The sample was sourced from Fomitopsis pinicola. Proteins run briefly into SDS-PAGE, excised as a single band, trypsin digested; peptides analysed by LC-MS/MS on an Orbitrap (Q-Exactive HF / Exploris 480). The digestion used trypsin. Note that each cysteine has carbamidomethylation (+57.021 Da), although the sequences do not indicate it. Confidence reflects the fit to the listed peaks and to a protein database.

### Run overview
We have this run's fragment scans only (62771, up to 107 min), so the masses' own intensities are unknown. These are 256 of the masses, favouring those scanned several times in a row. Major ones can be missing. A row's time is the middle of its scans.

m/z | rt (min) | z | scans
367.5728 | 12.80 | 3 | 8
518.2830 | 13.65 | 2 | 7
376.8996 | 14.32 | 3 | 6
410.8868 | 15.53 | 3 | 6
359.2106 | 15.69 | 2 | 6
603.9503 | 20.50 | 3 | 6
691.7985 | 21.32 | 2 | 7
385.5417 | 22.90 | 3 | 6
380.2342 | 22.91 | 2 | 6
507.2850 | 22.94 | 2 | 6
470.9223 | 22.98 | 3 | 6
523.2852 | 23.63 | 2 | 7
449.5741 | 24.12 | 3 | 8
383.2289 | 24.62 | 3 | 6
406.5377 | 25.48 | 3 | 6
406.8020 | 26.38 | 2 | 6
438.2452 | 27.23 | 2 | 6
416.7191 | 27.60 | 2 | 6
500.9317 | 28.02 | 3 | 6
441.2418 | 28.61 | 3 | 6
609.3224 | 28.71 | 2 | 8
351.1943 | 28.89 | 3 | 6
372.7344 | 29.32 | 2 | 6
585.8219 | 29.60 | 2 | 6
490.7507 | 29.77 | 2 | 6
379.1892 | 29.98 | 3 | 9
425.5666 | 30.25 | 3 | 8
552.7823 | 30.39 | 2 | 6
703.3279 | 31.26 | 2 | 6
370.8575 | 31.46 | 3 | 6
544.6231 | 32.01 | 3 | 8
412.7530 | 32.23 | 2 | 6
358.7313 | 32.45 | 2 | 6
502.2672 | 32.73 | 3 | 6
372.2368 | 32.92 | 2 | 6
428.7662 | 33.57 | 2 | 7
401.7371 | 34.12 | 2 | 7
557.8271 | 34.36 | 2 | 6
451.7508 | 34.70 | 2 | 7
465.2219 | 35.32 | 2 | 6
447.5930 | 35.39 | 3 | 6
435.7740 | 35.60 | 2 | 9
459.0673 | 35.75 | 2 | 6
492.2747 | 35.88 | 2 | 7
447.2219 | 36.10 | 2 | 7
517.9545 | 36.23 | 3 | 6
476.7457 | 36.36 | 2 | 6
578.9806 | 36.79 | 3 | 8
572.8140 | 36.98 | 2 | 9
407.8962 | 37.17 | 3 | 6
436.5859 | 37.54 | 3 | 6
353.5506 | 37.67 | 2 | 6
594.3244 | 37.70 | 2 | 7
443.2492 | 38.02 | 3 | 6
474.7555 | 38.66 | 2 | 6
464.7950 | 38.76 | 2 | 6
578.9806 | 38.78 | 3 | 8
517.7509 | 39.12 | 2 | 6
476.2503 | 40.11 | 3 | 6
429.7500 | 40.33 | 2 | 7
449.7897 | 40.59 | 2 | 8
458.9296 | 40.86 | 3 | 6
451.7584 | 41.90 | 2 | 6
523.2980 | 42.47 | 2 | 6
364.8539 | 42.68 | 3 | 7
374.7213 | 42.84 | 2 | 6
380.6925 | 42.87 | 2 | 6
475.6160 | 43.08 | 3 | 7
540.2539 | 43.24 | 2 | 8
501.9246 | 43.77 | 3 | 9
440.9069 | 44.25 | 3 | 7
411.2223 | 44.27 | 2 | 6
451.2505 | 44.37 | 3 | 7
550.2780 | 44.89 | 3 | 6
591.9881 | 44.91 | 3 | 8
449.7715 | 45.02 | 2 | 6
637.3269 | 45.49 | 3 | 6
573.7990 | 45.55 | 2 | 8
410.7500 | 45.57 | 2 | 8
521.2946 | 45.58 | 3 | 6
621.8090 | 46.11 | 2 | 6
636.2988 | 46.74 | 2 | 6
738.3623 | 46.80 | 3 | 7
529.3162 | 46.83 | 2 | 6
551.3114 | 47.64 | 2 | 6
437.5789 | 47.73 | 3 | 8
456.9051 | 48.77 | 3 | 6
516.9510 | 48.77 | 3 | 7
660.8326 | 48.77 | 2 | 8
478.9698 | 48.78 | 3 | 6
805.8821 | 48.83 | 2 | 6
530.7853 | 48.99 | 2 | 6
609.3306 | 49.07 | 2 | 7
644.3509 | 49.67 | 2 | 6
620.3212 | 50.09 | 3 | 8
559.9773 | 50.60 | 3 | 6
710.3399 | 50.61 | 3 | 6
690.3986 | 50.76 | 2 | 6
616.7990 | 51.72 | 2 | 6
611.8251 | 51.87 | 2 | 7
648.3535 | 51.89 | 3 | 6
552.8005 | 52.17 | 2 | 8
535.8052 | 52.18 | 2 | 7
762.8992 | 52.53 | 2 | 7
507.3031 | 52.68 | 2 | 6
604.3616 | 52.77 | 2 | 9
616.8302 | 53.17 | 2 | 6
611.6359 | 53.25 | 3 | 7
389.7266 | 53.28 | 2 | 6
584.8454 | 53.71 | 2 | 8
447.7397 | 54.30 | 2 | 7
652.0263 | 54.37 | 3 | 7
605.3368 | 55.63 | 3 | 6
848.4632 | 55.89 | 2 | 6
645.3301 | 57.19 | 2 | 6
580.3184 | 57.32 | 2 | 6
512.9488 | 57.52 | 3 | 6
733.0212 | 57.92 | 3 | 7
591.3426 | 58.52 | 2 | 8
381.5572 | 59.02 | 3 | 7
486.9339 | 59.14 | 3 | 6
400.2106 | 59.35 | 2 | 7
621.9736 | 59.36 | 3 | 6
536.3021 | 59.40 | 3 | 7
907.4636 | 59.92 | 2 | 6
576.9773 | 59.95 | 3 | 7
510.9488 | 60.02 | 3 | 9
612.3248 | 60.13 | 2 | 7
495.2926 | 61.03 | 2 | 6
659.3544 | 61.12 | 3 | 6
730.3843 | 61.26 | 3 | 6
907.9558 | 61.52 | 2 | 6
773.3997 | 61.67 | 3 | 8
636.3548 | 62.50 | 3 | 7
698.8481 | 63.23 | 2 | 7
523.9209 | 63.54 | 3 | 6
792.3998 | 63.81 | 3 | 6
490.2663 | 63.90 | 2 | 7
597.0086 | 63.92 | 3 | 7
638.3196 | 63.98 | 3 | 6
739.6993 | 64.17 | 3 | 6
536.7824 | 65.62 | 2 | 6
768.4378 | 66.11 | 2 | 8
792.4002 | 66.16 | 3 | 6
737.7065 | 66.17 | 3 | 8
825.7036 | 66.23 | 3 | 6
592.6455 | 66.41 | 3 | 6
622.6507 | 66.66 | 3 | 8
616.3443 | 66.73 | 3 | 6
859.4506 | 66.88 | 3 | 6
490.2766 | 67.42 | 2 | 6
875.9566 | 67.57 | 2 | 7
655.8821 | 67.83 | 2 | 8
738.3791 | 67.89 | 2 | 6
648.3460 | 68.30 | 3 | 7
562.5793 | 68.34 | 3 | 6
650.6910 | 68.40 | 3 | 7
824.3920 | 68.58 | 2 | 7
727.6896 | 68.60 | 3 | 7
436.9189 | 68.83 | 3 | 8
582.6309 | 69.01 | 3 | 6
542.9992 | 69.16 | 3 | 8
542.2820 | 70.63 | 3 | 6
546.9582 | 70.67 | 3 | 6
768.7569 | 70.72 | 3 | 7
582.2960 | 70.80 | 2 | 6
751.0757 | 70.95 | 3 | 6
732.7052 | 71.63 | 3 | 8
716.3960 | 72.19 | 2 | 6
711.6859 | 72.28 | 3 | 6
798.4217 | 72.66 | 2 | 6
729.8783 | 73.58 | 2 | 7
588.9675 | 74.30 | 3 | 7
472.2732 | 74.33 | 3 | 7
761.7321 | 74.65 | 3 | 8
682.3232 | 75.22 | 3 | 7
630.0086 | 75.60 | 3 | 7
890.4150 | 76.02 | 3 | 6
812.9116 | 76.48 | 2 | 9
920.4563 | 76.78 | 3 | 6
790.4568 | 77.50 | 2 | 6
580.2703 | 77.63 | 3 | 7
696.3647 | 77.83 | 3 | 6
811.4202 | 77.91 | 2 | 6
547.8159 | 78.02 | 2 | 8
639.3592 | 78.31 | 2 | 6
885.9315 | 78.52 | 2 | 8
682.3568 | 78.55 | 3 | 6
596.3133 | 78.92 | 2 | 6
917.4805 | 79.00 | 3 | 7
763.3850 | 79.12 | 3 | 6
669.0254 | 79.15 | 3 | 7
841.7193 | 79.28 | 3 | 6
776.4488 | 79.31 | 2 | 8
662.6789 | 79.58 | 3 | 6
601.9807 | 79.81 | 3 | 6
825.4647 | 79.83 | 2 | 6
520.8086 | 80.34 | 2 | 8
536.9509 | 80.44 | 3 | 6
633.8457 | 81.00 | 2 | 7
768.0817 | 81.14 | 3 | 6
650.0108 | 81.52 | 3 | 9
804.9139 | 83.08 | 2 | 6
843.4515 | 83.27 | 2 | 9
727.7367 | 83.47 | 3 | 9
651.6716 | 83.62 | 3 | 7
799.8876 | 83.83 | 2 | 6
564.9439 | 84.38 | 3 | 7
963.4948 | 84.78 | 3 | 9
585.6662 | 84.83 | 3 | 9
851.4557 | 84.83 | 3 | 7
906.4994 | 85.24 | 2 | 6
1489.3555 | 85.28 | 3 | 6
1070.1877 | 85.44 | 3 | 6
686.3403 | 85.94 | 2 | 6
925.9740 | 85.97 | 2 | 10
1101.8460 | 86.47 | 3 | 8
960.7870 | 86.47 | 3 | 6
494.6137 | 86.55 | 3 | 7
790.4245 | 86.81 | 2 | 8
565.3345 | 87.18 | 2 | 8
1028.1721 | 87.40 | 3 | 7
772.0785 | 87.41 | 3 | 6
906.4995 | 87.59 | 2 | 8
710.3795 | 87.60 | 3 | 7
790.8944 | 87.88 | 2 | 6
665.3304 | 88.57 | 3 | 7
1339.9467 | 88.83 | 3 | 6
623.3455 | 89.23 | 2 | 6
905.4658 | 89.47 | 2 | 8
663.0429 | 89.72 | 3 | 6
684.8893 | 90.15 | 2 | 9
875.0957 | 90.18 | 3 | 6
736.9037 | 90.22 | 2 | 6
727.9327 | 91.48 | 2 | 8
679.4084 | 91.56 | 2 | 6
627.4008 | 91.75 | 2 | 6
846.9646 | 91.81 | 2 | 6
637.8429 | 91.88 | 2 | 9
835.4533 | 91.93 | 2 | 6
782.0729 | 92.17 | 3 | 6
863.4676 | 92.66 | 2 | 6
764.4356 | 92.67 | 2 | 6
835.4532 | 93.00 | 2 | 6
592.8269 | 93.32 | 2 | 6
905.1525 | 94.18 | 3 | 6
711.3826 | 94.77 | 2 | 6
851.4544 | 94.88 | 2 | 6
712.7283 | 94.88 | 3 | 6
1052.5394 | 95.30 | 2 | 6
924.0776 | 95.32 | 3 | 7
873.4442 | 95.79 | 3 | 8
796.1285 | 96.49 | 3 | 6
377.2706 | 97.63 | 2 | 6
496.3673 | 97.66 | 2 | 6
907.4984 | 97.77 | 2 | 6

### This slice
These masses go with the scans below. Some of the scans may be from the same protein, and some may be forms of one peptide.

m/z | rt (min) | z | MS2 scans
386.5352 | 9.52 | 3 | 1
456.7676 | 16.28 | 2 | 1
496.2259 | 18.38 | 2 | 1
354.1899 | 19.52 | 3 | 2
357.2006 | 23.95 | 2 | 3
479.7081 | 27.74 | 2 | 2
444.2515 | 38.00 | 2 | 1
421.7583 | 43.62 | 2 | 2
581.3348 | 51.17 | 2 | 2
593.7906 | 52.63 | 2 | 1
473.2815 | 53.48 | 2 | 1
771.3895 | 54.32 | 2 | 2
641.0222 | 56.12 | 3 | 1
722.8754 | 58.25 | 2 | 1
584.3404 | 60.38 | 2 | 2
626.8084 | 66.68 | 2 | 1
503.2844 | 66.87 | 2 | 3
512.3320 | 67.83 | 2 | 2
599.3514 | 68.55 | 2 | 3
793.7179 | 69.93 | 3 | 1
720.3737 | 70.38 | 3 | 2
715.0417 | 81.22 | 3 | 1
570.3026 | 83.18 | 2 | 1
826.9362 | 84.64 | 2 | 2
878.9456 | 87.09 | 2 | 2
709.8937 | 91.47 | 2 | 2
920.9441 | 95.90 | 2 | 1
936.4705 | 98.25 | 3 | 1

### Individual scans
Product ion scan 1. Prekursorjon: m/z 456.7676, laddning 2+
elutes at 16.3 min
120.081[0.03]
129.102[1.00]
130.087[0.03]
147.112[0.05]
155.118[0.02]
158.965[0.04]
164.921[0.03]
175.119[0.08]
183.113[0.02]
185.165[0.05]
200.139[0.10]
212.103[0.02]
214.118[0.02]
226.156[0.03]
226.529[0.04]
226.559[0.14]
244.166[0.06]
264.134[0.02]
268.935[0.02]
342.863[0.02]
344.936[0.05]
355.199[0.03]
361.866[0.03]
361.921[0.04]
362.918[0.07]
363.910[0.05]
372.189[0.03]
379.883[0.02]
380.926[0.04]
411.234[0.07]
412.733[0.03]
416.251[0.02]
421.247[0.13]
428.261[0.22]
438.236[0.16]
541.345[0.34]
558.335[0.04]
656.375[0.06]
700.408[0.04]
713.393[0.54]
Assigned peaks: 175.119 = y1, 428.261 = y4, 541.345 = y5, 656.375 = y6, 713.393 = y7, 421.247 = y8²⁺, 200.139 = b2, 372.189 = b4, 411.234 = y4-NH3, 412.733 = y8-NH3²⁺, 183.113 = b2-NH3
Proposed sequence: AKGDIPGVR
How sure: 0.98

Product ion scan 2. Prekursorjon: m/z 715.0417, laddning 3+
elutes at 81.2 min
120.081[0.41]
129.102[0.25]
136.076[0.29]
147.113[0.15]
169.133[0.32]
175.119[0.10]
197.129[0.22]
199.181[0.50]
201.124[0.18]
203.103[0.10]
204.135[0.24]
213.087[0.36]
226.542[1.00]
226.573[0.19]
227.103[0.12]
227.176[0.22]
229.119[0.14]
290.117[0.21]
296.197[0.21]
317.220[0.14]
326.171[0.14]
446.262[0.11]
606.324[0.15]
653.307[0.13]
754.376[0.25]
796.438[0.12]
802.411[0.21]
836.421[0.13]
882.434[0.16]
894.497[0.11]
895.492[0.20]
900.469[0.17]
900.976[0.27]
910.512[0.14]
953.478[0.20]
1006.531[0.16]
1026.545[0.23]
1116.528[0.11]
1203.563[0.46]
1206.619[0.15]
Assigned peaks: 147.113 = y1, 204.135 = y2, 317.220 = y3, 446.262 = y4, 802.411 = y15²⁺, 900.469 = y17²⁺, 129.102 = y1-H2O, 213.087 = b2-H2O, 326.171 = b3-H2O, 203.103 = a2, 296.197 = PVV internal, 120.081 = F immonium, 900.976 = y17²⁺ isotope
Proposed sequence: ETLPVVMGHEFSGTIVELGK
How sure: 0.90
Probable second peptide in the scan: IISYAQGFMLMR (2+, m/z 715.37): 175.119 = y1, 227.176 = b2, 754.376 = y6, 882.434 = y7, 953.478 = y8, 1116.528 = y9, 1203.563 = y10

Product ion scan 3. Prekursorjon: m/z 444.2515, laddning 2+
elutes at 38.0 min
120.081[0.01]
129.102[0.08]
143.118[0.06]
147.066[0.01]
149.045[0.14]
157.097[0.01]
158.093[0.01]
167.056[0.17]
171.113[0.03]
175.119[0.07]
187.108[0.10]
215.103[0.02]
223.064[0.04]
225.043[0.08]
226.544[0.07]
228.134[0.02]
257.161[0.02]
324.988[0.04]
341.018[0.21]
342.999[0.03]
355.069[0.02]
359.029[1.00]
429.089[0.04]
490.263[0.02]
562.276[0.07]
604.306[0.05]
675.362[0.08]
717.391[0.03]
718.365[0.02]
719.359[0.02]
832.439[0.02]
Assigned peaks: 175.119 = y1, 490.263 = y4, 604.306 = y5, 717.391 = y6, 171.113 = b2, 158.093 = y1-NH3, 143.118 = a2
Proposed sequence: GIINSLDR
How sure: 0.85
Other contenders: something unlisted (0.15)

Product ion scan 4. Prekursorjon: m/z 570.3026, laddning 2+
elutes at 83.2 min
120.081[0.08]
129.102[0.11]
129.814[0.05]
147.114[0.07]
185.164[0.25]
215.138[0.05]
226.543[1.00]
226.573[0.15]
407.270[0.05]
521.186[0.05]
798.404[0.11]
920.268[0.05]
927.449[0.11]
Assigned peaks: 147.114 = y1, 407.270 = y3, 798.404 = y6, 927.449 = y7, 129.102 = y1-H2O, 185.164 = a2, 521.186 = EFDE internal, 120.081 = F immonium
Proposed sequence: VLEFDEFLK
How sure: 0.99

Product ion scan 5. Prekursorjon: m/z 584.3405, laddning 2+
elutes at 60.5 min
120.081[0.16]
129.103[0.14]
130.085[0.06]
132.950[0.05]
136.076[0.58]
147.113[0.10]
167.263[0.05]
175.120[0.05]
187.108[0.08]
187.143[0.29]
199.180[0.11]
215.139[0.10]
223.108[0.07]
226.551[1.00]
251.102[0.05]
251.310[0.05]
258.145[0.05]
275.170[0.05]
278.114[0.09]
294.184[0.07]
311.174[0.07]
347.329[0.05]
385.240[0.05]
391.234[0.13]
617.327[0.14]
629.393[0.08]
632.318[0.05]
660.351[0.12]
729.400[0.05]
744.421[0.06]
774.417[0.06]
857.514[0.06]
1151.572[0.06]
Assigned peaks: 147.113 = y1, 275.170 = y2, 629.393 = y6, 744.421 = y7, 857.514 = y8, 311.174 = b3, 129.103 = y1-H2O, 130.085 = y1-NH3, 258.145 = y2-NH3
Proposed sequence: NPVIDIGALQK
How sure: 0.90

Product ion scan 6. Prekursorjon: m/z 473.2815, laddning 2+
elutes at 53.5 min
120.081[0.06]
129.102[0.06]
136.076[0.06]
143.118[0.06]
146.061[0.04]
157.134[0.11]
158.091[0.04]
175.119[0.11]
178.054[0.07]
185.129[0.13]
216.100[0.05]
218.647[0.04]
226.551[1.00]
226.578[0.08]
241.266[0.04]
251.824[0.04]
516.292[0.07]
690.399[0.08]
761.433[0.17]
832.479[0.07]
Assigned peaks: 175.119 = y1, 690.399 = y6, 761.433 = y7, 832.479 = y8, 185.129 = b2, 158.091 = y1-NH3, 157.134 = a2
Proposed sequence: LAASMLLAR
How sure: 0.90

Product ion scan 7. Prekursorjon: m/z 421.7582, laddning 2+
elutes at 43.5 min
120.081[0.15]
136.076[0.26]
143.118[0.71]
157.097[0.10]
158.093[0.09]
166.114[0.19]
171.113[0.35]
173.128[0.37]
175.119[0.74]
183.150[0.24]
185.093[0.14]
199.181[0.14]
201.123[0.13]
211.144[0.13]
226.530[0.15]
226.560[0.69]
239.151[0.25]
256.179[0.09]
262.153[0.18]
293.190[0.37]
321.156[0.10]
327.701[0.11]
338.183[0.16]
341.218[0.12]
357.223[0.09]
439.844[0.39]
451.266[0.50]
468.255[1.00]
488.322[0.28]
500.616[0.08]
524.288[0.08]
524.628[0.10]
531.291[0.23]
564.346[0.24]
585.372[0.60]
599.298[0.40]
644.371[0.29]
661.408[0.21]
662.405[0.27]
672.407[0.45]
Assigned peaks: 175.119 = y1, 488.322 = y4, 585.372 = y5, 293.190 = y5²⁺, 672.407 = y6, 171.113 = b2, 158.093 = y1-NH3, 327.701 = y6-H2O²⁺, 143.118 = a2
Proposed sequence: GLSPSLLR
How sure: 0.75
Other contenders: something unlisted (0.25)
Probable second peptide in the scan: VRPDMPIIYR (3+, m/z 420.57): 256.179 = b2, 338.183 = y2, 451.266 = y3, 468.255 = b4, 564.346 = y4, 599.298 = b5, 661.408 = y5

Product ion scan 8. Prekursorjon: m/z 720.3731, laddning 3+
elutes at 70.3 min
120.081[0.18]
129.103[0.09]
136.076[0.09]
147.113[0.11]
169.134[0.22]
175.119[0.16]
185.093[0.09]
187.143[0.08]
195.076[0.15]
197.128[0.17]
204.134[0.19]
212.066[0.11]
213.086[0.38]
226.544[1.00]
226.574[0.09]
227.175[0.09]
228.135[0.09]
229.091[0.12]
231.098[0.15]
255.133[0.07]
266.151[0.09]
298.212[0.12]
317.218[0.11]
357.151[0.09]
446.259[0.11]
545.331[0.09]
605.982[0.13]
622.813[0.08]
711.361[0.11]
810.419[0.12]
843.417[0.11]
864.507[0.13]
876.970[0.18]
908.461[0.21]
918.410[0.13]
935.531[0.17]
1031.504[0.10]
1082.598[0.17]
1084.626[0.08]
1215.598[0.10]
Relative to scan 2, this peptide measures about 15.99 Da heavier. Recurring here: scan 2's y1, y2, y3 and y4. Moved by the same mass, divided by the ion's charge: that scan's y15²⁺ to 810.419, y17²⁺ to 908.461.
Assigned peaks: 147.113 = y1, 204.134 = y2, 317.218 = y3, 446.259 = y4, 545.331 = y5, 810.419 = y15²⁺, 908.461 = y17²⁺, 605.982 = y17³⁺, 231.098 = b2, 843.417 = b8, 129.103 = y1-H2O, 213.086 = b2-H2O, 120.081 = F immonium
Proposed sequence: ETLPVVM[Oxidation]GHEFSGTIVELGK
How sure: 0.90

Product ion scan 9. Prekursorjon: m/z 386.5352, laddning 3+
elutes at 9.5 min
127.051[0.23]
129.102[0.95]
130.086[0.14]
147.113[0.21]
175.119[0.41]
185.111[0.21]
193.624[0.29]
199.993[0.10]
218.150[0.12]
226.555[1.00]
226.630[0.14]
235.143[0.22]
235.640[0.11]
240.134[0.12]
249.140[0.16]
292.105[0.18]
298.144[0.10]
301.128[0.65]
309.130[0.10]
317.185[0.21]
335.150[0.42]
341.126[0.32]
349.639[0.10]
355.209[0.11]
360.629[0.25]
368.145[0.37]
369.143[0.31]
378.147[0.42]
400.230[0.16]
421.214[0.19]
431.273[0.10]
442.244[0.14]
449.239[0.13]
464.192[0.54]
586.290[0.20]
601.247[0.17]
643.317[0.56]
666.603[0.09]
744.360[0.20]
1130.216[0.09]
Assigned peaks: 147.113 = y1, 218.150 = y2, 355.209 = y3, 442.244 = y4, 586.290 = y6, 643.317 = y7, 744.360 = y8, 421.214 = y9²⁺, 317.185 = b3, 129.102 = y1-H2O, 130.086 = y1-NH3, 249.140 = b5-H2O²⁺
Proposed sequence: KTSPTGGSSHAK
How sure: 0.99

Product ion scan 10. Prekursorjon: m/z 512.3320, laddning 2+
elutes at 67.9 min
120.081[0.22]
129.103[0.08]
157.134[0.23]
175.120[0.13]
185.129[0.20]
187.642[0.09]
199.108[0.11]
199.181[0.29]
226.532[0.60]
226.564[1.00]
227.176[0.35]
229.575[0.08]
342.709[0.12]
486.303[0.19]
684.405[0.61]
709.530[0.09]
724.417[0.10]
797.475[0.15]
Assigned peaks: 175.120 = y1, 486.303 = y4, 684.405 = y6, 342.709 = y6²⁺, 797.475 = y7, 227.176 = b2, 199.181 = a2
Proposed sequence: LLLPTPTLR
How sure: 0.85
Other contenders: something unlisted (0.15)

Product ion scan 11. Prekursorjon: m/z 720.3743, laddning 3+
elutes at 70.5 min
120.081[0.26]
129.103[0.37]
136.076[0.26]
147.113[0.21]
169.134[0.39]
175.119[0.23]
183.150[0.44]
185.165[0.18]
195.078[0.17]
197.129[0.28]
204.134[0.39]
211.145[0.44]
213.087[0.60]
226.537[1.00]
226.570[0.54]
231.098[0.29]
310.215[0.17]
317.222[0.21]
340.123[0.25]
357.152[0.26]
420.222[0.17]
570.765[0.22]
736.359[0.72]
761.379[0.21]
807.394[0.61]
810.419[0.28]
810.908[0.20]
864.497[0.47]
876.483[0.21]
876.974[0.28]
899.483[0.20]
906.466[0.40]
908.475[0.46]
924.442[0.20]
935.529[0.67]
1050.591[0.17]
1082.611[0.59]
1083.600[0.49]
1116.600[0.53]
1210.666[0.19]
Same precursor as scan 8 and at about the same time. Recurring here: scan 8's b2, y1, y2, y3, y15²⁺ and y17²⁺.
Assigned peaks: 147.113 = y1, 204.134 = y2, 317.222 = y3, 1050.591 = y10, 810.419 = y15²⁺, 908.475 = y17²⁺, 231.098 = b2, 129.103 = y1-H2O, 899.483 = y17-H2O²⁺, 213.087 = b2-H2O, 310.215 = LPV internal, 120.081 = F immonium
Proposed sequence: ETLPVVM[Oxidation]GHEFSGTIVELGK
How sure: 0.90

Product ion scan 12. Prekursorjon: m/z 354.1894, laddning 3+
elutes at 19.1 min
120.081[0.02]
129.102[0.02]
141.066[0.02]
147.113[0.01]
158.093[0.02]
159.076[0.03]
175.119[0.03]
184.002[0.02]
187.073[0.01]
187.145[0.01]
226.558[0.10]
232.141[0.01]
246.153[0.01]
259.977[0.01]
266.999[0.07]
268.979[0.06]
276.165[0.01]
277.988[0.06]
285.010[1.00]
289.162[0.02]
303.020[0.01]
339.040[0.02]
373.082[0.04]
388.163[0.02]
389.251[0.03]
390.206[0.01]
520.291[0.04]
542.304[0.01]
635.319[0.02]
Assigned peaks: 175.119 = y1, 232.141 = y2, 289.162 = y3, 390.206 = y4, 388.163 = b3, 158.093 = y1-NH3, 542.304 = y6-H2O
Proposed sequence: SYHLVATGGR
How sure: 0.90

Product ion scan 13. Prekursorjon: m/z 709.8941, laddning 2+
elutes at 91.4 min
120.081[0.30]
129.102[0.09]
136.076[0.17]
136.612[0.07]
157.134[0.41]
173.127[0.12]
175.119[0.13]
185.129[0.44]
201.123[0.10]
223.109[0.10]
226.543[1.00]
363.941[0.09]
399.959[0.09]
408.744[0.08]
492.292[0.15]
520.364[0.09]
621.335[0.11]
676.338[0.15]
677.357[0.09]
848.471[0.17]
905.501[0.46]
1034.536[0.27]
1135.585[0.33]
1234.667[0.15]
Assigned peaks: 175.119 = y1, 492.292 = y4, 848.471 = y7, 905.501 = y8, 1034.536 = y9, 1135.585 = y10, 1234.667 = y11, 185.129 = b2, 157.134 = a2, 173.127 = VT-CO internal, 201.123 = VT internal, 120.081 = F immonium
Proposed sequence: AIVTEGGWIGLFR
How sure: 0.99

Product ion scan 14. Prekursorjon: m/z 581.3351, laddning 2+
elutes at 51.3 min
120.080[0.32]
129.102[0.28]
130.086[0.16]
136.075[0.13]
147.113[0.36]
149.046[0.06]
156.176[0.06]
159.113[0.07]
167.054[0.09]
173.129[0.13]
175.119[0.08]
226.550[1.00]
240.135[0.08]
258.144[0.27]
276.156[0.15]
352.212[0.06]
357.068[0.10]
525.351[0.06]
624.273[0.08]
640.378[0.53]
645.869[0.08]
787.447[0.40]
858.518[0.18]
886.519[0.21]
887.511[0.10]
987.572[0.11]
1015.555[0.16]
Assigned peaks: 147.113 = y1, 276.156 = y2, 525.351 = b5, 640.378 = b6, 787.447 = b7, 886.519 = b8, 1015.555 = b9, 129.102 = y1-H2O, 130.086 = y1-NH3, 258.144 = y2-H2O, 858.518 = a8, 120.080 = F immonium
Proposed sequence: RIALADFVEK
How sure: 0.99

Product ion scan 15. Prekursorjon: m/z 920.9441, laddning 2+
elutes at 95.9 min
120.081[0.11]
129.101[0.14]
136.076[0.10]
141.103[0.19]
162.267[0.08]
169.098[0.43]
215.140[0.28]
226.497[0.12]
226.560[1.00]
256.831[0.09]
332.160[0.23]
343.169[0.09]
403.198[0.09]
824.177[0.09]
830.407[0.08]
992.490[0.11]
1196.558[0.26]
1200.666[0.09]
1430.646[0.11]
Assigned peaks: 992.490 = y8, 1196.558 = y10, 1430.646 = y12, 129.101 = y1-H2O, 215.140 = a2, 332.160 = PAY internal, 403.198 = PAYA internal, 120.081 = F immonium, 136.076 = Y immonium
Proposed sequence: EIPAYAGFYTAFEFSK
How sure: 0.60
Other contenders: something unlisted (0.40)

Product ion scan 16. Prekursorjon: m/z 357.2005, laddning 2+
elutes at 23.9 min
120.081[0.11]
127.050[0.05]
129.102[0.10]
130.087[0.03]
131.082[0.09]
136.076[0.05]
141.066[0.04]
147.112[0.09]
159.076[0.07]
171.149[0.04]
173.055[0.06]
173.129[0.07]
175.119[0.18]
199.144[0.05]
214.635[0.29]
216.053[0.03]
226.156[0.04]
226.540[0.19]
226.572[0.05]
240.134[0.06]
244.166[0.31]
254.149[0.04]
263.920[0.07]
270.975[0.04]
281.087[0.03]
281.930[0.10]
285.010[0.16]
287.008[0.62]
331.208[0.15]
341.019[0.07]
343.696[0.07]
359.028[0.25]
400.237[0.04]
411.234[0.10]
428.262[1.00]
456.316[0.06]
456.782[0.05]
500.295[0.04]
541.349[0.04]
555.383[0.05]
Against scan 1, this peptide measures about 199.13 Da lighter. The peaks in common include that scan's y1, y4 and y5. Moved by the same mass: scan 1's b4 to 173.055 (b2 here).
Assigned peaks: 175.119 = y1, 331.208 = y3, 428.262 = y4, 214.635 = y4²⁺, 541.349 = y5, 173.055 = b2, 411.234 = y4-NH3, 254.149 = PGV internal
Proposed sequence: GDIPGVR
How sure: 0.90

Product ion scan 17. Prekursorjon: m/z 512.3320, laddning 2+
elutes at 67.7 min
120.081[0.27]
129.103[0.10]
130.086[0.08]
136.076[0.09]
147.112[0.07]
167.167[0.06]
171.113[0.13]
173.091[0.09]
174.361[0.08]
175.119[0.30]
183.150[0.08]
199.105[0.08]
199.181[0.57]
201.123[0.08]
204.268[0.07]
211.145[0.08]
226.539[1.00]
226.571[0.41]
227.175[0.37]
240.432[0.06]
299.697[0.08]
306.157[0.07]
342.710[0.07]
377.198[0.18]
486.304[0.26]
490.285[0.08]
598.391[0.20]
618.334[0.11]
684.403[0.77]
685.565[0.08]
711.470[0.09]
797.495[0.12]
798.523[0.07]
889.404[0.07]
Same precursor as scan 10 and at about the same time. Shared peaks include scan 10's b2, y1, y4, y6 and y6²⁺.
Assigned peaks: 175.119 = y1, 486.304 = y4, 684.403 = y6, 342.710 = y6²⁺, 797.495 = y7, 227.175 = b2, 199.181 = a2
Proposed sequence: LLLPTPTLR
How sure: 0.70
Other contenders: something unlisted (0.30)

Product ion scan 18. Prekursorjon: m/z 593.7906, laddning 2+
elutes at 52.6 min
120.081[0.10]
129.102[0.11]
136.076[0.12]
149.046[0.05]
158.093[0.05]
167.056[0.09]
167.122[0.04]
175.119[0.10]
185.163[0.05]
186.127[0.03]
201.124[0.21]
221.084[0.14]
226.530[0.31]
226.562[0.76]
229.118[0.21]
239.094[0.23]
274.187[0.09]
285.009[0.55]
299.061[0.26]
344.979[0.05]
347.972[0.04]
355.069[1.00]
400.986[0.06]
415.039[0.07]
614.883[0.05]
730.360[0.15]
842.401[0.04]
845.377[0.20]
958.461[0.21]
Assigned peaks: 175.119 = y1, 845.377 = y7, 958.461 = y8, 229.118 = b2, 158.093 = y1-NH3, 201.124 = a2, 120.081 = F immonium, 136.076 = Y immonium
Proposed sequence: VEIDTFSGYR
How sure: 0.90

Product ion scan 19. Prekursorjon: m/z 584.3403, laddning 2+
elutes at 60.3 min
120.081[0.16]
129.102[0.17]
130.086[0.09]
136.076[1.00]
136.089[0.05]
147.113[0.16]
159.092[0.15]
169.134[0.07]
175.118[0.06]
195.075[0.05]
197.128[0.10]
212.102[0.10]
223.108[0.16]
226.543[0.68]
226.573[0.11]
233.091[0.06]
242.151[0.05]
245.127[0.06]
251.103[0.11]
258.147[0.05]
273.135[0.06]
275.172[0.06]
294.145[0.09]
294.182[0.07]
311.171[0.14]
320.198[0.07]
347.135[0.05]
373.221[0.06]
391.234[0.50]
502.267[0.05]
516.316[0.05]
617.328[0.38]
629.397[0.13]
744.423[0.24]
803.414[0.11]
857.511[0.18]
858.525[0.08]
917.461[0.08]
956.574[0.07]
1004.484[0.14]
Same precursor as scan 5 and at about the same time. The peaks in common include scan 5's b3, y1, y2, y6, y7 and y8.
Assigned peaks: 147.113 = y1, 275.172 = y2, 516.316 = y5, 629.397 = y6, 744.423 = y7, 857.511 = y8, 956.574 = y9, 212.102 = b2, 311.171 = b3, 129.102 = y1-H2O, 130.086 = y1-NH3, 258.147 = y2-NH3, 195.075 = b2-NH3, 294.145 = b3-NH3, 242.151 = IGA internal
Proposed sequence: NPVIDIGALQK
How sure: 0.99
Probable second peptide in the scan: YSNWPEPFK (2+, m/z 584.28): 251.103 = b2, 294.182 = y2, 391.234 = y3, 617.328 = y5, 803.414 = y6, 1004.484 = y8

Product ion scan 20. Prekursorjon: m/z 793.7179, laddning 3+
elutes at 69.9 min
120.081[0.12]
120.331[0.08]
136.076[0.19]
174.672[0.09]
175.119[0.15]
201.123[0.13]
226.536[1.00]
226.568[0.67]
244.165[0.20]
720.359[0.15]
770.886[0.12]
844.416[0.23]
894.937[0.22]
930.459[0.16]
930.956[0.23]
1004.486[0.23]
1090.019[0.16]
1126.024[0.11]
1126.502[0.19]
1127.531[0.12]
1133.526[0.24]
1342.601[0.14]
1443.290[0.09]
Assigned peaks: 175.119 = y1, 720.359 = y13²⁺, 770.886 = y14²⁺, 844.416 = y15²⁺, 894.937 = y16²⁺, 930.459 = y17²⁺, 1090.019 = y20²⁺, 1133.526 = y21²⁺, 201.123 = b2, 120.081 = F immonium, 136.076 = Y immonium, 930.956 = y17²⁺ isotope
Proposed sequence: ISGDFATFTGFNRPGDASVYTR
How sure: 0.90

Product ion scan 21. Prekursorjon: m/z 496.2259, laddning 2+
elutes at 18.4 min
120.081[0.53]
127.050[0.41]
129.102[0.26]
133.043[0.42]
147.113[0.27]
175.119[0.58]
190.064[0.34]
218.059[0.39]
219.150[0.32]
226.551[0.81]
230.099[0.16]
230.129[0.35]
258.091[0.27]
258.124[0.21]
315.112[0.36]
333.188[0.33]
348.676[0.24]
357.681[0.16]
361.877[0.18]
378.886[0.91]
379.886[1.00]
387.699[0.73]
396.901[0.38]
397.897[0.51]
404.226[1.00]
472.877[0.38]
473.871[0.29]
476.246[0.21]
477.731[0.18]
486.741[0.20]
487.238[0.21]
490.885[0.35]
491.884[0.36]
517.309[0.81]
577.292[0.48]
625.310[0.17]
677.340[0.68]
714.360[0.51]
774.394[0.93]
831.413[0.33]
Assigned peaks: 175.119 = y1, 333.188 = y3, 404.226 = y4, 517.309 = y5, 677.340 = y6, 774.394 = y7, 387.699 = y7²⁺, 831.413 = y8, 218.059 = b2, 315.112 = b3, 133.043 = a1, 190.064 = a2, 258.091 = PC internal
Proposed sequence: CGPCIAGTR
How sure: 0.99

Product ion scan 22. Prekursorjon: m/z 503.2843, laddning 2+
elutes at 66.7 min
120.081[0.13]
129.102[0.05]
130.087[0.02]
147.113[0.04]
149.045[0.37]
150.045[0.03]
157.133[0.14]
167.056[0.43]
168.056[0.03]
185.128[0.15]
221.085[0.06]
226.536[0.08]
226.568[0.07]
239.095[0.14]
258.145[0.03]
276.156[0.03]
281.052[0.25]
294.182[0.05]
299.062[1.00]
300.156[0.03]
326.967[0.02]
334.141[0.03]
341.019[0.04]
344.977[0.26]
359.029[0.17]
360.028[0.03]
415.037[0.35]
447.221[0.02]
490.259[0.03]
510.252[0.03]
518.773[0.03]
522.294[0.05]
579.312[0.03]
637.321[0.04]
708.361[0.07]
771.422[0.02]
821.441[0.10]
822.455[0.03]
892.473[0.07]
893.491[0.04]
Assigned peaks: 147.113 = y1, 276.156 = y2, 522.294 = y4, 637.321 = y5, 708.361 = y6, 821.441 = y7, 892.473 = y8, 185.128 = b2, 129.102 = y1-H2O, 130.087 = y1-NH3, 258.145 = y2-H2O, 157.133 = a2, 120.081 = F immonium
Proposed sequence: IALADFVEK
How sure: 0.99

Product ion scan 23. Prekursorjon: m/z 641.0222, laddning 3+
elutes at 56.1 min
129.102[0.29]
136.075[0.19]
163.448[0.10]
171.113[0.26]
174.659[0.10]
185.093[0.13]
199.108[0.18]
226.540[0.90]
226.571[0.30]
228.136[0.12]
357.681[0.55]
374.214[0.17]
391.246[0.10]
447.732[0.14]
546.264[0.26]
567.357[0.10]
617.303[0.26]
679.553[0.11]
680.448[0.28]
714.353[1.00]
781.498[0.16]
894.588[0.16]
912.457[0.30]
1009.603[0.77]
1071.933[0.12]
Assigned peaks: 374.214 = y4, 546.264 = y6, 617.303 = y7, 714.353 = y8, 357.681 = y8²⁺, 912.457 = y10, 567.357 = b5, 680.448 = b6, 781.498 = b7, 391.246 = b7²⁺, 894.588 = b8, 1009.603 = b9, 447.732 = y10-H2O²⁺, 171.113 = PT-CO internal, 199.108 = PT internal
Proposed sequence: RPLTVLTLDPTPAGDGAAR
How sure: 0.99

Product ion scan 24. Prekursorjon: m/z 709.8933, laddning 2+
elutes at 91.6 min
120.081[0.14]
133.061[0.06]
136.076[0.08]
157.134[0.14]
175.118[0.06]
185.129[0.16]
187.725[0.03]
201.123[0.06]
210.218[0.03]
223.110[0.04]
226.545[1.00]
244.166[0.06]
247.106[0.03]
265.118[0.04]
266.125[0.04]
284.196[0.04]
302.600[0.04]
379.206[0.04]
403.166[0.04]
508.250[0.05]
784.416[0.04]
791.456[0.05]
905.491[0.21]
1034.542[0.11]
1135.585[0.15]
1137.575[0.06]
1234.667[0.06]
Same precursor as scan 13 and at about the same time. Recurring here: scan 13's b2, y1, y8, y9, y10 and y11.
Assigned peaks: 175.118 = y1, 791.456 = y6, 905.491 = y8, 1034.542 = y9, 1135.585 = y10, 1234.667 = y11, 185.129 = b2, 284.196 = b3, 157.134 = a2, 120.081 = F immonium
Proposed sequence: AIVTEGGWIGLFR
How sure: 0.99

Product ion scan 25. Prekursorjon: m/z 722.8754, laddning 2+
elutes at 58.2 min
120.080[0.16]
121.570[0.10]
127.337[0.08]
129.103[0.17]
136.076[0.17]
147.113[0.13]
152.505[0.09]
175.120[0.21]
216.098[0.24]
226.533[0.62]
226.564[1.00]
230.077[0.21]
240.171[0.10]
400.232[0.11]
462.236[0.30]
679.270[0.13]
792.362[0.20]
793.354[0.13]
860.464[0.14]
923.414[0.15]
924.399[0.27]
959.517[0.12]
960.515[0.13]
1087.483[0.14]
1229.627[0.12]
Assigned peaks: 147.113 = y1, 462.236 = y3, 860.464 = y7, 959.517 = y8, 216.098 = b2, 129.103 = y1-H2O, 960.515 = y8 isotope
Proposed sequence: SQGNVVEVAVWEK
How sure: 0.90

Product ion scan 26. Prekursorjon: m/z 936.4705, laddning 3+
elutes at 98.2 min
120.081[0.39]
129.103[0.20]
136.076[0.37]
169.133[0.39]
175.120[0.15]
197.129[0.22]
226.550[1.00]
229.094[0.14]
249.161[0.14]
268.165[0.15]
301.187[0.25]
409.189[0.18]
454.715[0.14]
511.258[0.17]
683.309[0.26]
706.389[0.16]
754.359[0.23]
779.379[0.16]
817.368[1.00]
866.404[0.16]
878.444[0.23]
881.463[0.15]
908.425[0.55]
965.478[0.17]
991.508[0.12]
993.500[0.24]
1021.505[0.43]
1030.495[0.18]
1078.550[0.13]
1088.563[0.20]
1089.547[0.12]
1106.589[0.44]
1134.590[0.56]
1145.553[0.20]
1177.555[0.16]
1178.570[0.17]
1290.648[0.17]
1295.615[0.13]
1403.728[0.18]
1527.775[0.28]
Assigned peaks: none made
Proposed sequence: no confident match

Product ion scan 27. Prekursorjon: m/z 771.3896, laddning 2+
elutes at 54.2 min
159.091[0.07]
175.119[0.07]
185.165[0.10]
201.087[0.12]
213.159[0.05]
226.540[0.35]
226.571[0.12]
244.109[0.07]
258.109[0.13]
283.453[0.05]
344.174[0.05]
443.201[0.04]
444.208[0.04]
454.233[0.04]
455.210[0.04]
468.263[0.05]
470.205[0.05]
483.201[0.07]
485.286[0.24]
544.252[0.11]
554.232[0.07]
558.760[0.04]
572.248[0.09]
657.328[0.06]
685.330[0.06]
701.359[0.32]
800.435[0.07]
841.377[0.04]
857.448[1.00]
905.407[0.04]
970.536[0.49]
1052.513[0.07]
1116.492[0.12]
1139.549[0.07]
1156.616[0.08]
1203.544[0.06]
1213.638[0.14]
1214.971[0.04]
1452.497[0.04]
Assigned peaks: 175.119 = y1, 485.286 = y5, 701.359 = y7, 800.435 = y8, 857.448 = y9, 970.536 = y10, 1156.616 = y11, 1213.638 = y12, 201.087 = b2, 258.109 = b3, 572.248 = b6, 685.330 = b7, 468.263 = y5-NH3, 554.232 = b6-H2O, 544.252 = a6, 244.109 = GW internal, 159.091 = W immonium
Proposed sequence: AEGAGWIGVSEPAAAR
How sure: 0.99

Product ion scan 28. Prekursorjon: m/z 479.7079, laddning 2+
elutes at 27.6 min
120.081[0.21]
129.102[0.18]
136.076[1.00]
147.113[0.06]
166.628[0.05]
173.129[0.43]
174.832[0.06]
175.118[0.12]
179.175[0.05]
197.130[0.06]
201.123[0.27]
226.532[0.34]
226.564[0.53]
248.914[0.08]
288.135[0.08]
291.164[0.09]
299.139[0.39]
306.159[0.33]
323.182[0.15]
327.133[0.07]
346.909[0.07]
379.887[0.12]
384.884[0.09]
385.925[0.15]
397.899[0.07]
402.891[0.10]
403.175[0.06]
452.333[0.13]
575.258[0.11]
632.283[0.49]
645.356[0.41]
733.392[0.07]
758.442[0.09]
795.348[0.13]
Assigned peaks: 175.118 = y1, 306.159 = y2, 575.258 = y5, 288.135 = y5²⁺, 632.283 = y6, 795.348 = y7, 327.133 = b2, 403.175 = y3-H2O, 299.139 = a2, 136.076 = Y immonium
Proposed sequence: YYGPGDMR
How sure: 0.99

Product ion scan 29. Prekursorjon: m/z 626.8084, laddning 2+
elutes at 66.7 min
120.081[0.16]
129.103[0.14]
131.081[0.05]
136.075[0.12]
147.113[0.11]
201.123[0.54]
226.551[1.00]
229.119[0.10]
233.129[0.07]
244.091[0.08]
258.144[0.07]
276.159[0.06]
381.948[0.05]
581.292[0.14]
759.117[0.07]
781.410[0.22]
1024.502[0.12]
Assigned peaks: 147.113 = y1, 276.159 = y2, 581.292 = y5, 781.410 = y7, 1024.502 = y9, 229.119 = b2, 129.103 = y1-H2O, 258.144 = y2-H2O, 201.123 = a2, 244.091 = NE internal, 120.081 = F immonium
Proposed sequence: DLNESLSAFEK
How sure: 0.90

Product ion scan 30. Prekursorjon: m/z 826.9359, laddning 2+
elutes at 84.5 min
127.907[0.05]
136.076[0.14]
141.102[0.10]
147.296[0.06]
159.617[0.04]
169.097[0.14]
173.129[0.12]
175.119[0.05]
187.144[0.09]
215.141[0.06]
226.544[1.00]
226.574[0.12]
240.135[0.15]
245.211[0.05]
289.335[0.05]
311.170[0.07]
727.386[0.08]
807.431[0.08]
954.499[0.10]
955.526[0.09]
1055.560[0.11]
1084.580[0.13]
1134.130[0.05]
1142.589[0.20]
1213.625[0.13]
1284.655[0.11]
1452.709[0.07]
Assigned peaks: 175.119 = y1, 807.431 = y7, 954.499 = y8, 1055.560 = y9, 1142.589 = y10, 1213.625 = y11, 1284.655 = y12, 173.129 = a2, 240.135 = PAA internal, 311.170 = PAAA internal
Proposed sequence: SIPAAASTFAAFELTR
How sure: 0.90

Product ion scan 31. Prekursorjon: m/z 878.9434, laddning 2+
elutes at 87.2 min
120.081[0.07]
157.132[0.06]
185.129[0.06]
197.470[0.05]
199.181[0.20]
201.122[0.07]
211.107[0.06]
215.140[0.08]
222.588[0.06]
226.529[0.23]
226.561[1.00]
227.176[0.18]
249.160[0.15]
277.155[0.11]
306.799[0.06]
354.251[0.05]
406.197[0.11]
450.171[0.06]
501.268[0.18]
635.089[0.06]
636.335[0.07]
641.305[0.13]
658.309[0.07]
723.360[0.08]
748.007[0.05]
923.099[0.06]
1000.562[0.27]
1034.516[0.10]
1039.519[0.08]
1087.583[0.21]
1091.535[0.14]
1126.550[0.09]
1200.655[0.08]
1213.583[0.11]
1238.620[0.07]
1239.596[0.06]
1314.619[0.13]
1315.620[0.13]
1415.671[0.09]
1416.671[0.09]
Assigned peaks: 636.335 = y6, 1091.535 = y11, 1238.620 = y12, 277.155 = b2, 406.197 = b3, 1034.516 = b9, 501.268 = b4-H2O, 249.160 = a2, 120.081 = F immonium
Proposed sequence: YLELFGPVDSPASSFK
How sure: 0.90

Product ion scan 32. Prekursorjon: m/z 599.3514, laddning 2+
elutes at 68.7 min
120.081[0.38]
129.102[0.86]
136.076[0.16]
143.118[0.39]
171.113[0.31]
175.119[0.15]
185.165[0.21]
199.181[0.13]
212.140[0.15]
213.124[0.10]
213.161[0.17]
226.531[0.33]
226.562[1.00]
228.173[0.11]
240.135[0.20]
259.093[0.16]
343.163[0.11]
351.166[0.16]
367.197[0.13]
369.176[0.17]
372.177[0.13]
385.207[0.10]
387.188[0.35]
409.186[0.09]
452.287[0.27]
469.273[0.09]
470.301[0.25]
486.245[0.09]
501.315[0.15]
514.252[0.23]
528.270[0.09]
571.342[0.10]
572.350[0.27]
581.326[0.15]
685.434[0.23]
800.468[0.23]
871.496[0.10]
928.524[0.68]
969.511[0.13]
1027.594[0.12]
Assigned peaks: 175.119 = y1, 501.315 = y5, 572.350 = y6, 685.434 = y7, 800.468 = y8, 871.496 = y9, 928.524 = y10, 1027.594 = y11, 171.113 = b2, 143.118 = a2, 343.163 = VGAD internal
Proposed sequence: GIVGADLAAIAAR
How sure: 0.99

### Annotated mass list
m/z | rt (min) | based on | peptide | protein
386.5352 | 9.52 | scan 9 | KTSPTGGSSHAK | 40S ribosomal protein S23 (A0A165SCQ0)
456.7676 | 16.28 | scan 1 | AKGDIPGVR | 40S ribosomal protein S23 (A0A165SCQ0)
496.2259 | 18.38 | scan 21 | CGPCIAGTR | Enoyl reductase (ER) domain-containing protein (S8EJ12)
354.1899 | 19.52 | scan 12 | SYHLVATGGR | WD40 repeat-like protein (S8F721)
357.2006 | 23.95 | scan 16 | GDIPGVR | 40S ribosomal protein S23 (A0A165SCQ0)
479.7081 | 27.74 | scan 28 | YYGPGDMR | Enoyl reductase (ER) domain-containing protein (S8EJ12)
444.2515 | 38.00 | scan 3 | GIINSLDR | Uncharacterized protein (S8FKD8)
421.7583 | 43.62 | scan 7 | GLSPSLLR (uncertain) | Mitochondrial carrier (S8DRS3), if the peptide is right
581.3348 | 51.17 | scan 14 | RIALADFVEK | Enoyl reductase (ER) domain-containing protein (S8EJ12)
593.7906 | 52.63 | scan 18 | VEIDTFSGYR | Large ribosomal subunit protein eL24-related N-terminal domain-containing protein (A0A165RFI9)
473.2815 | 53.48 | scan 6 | LAASMLLAR | Endonuclease/exonuclease/phosphatase domain-containing protein (S8EE56)
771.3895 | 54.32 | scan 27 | AEGAGWIGVSEPAAAR | Enoyl reductase (ER) domain-containing protein (S8EJ12)
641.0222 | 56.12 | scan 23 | RPLTVLTLDPTPAGDGAAR | WD40 repeat-like protein (S8F721)
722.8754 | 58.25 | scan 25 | SQGNVVEVAVWEK | Enoyl reductase (ER) domain-containing protein (S8EJ12)
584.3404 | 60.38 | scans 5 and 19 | NPVIDIGALQK | Enoyl reductase (ER) domain-containing protein (S8EJ12)
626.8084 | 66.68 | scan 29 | DLNESLSAFEK | Mitochondrial outer membrane transport complex Sam37/metaxin N-terminal domain-containing protein (S8EPK0)
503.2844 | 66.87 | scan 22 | IALADFVEK | Enoyl reductase (ER) domain-containing protein (S8EJ12)
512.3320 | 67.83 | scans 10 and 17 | LLLPTPTLR | Mitochondrial outer membrane transport complex Sam37/metaxin N-terminal domain-containing protein (S8EPK0)
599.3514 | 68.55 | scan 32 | GIVGADLAAIAAR | Large ribosomal subunit protein eL24-related N-terminal domain-containing protein (A0A165RFI9)
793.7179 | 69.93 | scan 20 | ISGDFATFTGFNRPGDASVYTR | Endonuclease/exonuclease/phosphatase domain-containing protein (S8EE56)
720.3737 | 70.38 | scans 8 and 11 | ETLPVVM[Oxidation]GHEFSGTIVELGK | Enoyl reductase (ER) domain-containing protein (S8EJ12)
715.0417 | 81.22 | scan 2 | ETLPVVMGHEFSGTIVELGK | Enoyl reductase (ER) domain-containing protein (S8EJ12)
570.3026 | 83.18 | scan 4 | VLEFDEFLK | Chord-domain-containing protein (S8G7G1)
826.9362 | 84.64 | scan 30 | SIPAAASTFAAFELTR | Mitochondrial carrier (S8DRS3)
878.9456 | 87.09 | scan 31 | YLELFGPVDSPASSFK | Chord-domain-containing protein (S8G7G1)
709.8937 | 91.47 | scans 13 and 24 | AIVTEGGWIGLFR | Mitochondrial carrier (S8DRS3)
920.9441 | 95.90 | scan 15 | EIPAYAGFYTAFEFSK (uncertain) | Mitochondrial carrier (S8DRS3), if the peptide is right
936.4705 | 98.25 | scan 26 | no label | -

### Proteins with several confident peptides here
- Scans 1, 9 and 16: 3 peptides of 40S ribosomal protein S23 (DAEQUDRAFT_723897, A0A165SCQ0, Daedalea quercina). These scans cover residues 39-50 and 113-121 of its 145 residues.
- Scans 2, 5, 8, 11, 14, 19, 21, 22, 25, 27 and 28: 8 peptides of Enoyl reductase (ER) domain-containing protein (FOMPIDRAFT_1116715, S8EJ12, Fomitopsis schrenkii). These scans cover residues 6-13, 60-79, 103-111, 191-206, 260-283 and 320-329 of its 346 residues.
- Scans 4 and 31: 2 peptides of Chord-domain-containing protein (FOMPIDRAFT_83840, S8G7G1, Fomitopsis schrenkii). These scans cover residues 185-193 and 268-283 of its 345 residues.
- Scans 6 and 20: 2 peptides of Endonuclease/exonuclease/phosphatase domain-containing protein (FOMPIDRAFT_1047244, S8EE56, Fomitopsis schrenkii). These scans cover residues 168-176 and 249-270 of its 312 residues.
- Scans 10 and 29: 2 peptides of Mitochondrial outer membrane transport complex Sam37/metaxin N-terminal domain-containing protein (FOMPIDRAFT_1021153, S8EPK0, Fomitopsis schrenkii). These scans cover residues 92-102 and 305-313 of its 398 residues. Scan 17 may belong here too.
- Scans 12 and 23: 2 peptides of WD40 repeat-like protein (FOMPIDRAFT_1128548, S8F721, Fomitopsis schrenkii). These scans cover residues 274-292 and 320-329 of its 431 residues.
- Scans 13, 24 and 30: 2 peptides of Mitochondrial carrier (FOMPIDRAFT_1026390, S8DRS3, Fomitopsis schrenkii). These scans cover residues 240-252 and 261-276 of its 285 residues. Scans 7 and 15 may belong here too.
- Scans 18 and 32: 2 peptides of Large ribosomal subunit protein eL24-related N-terminal domain-containing protein (DAEQUDRAFT_708342, A0A165RFI9, Daedalea quercina). These scans cover residues 3-12 and 81-93 of its 150 residues.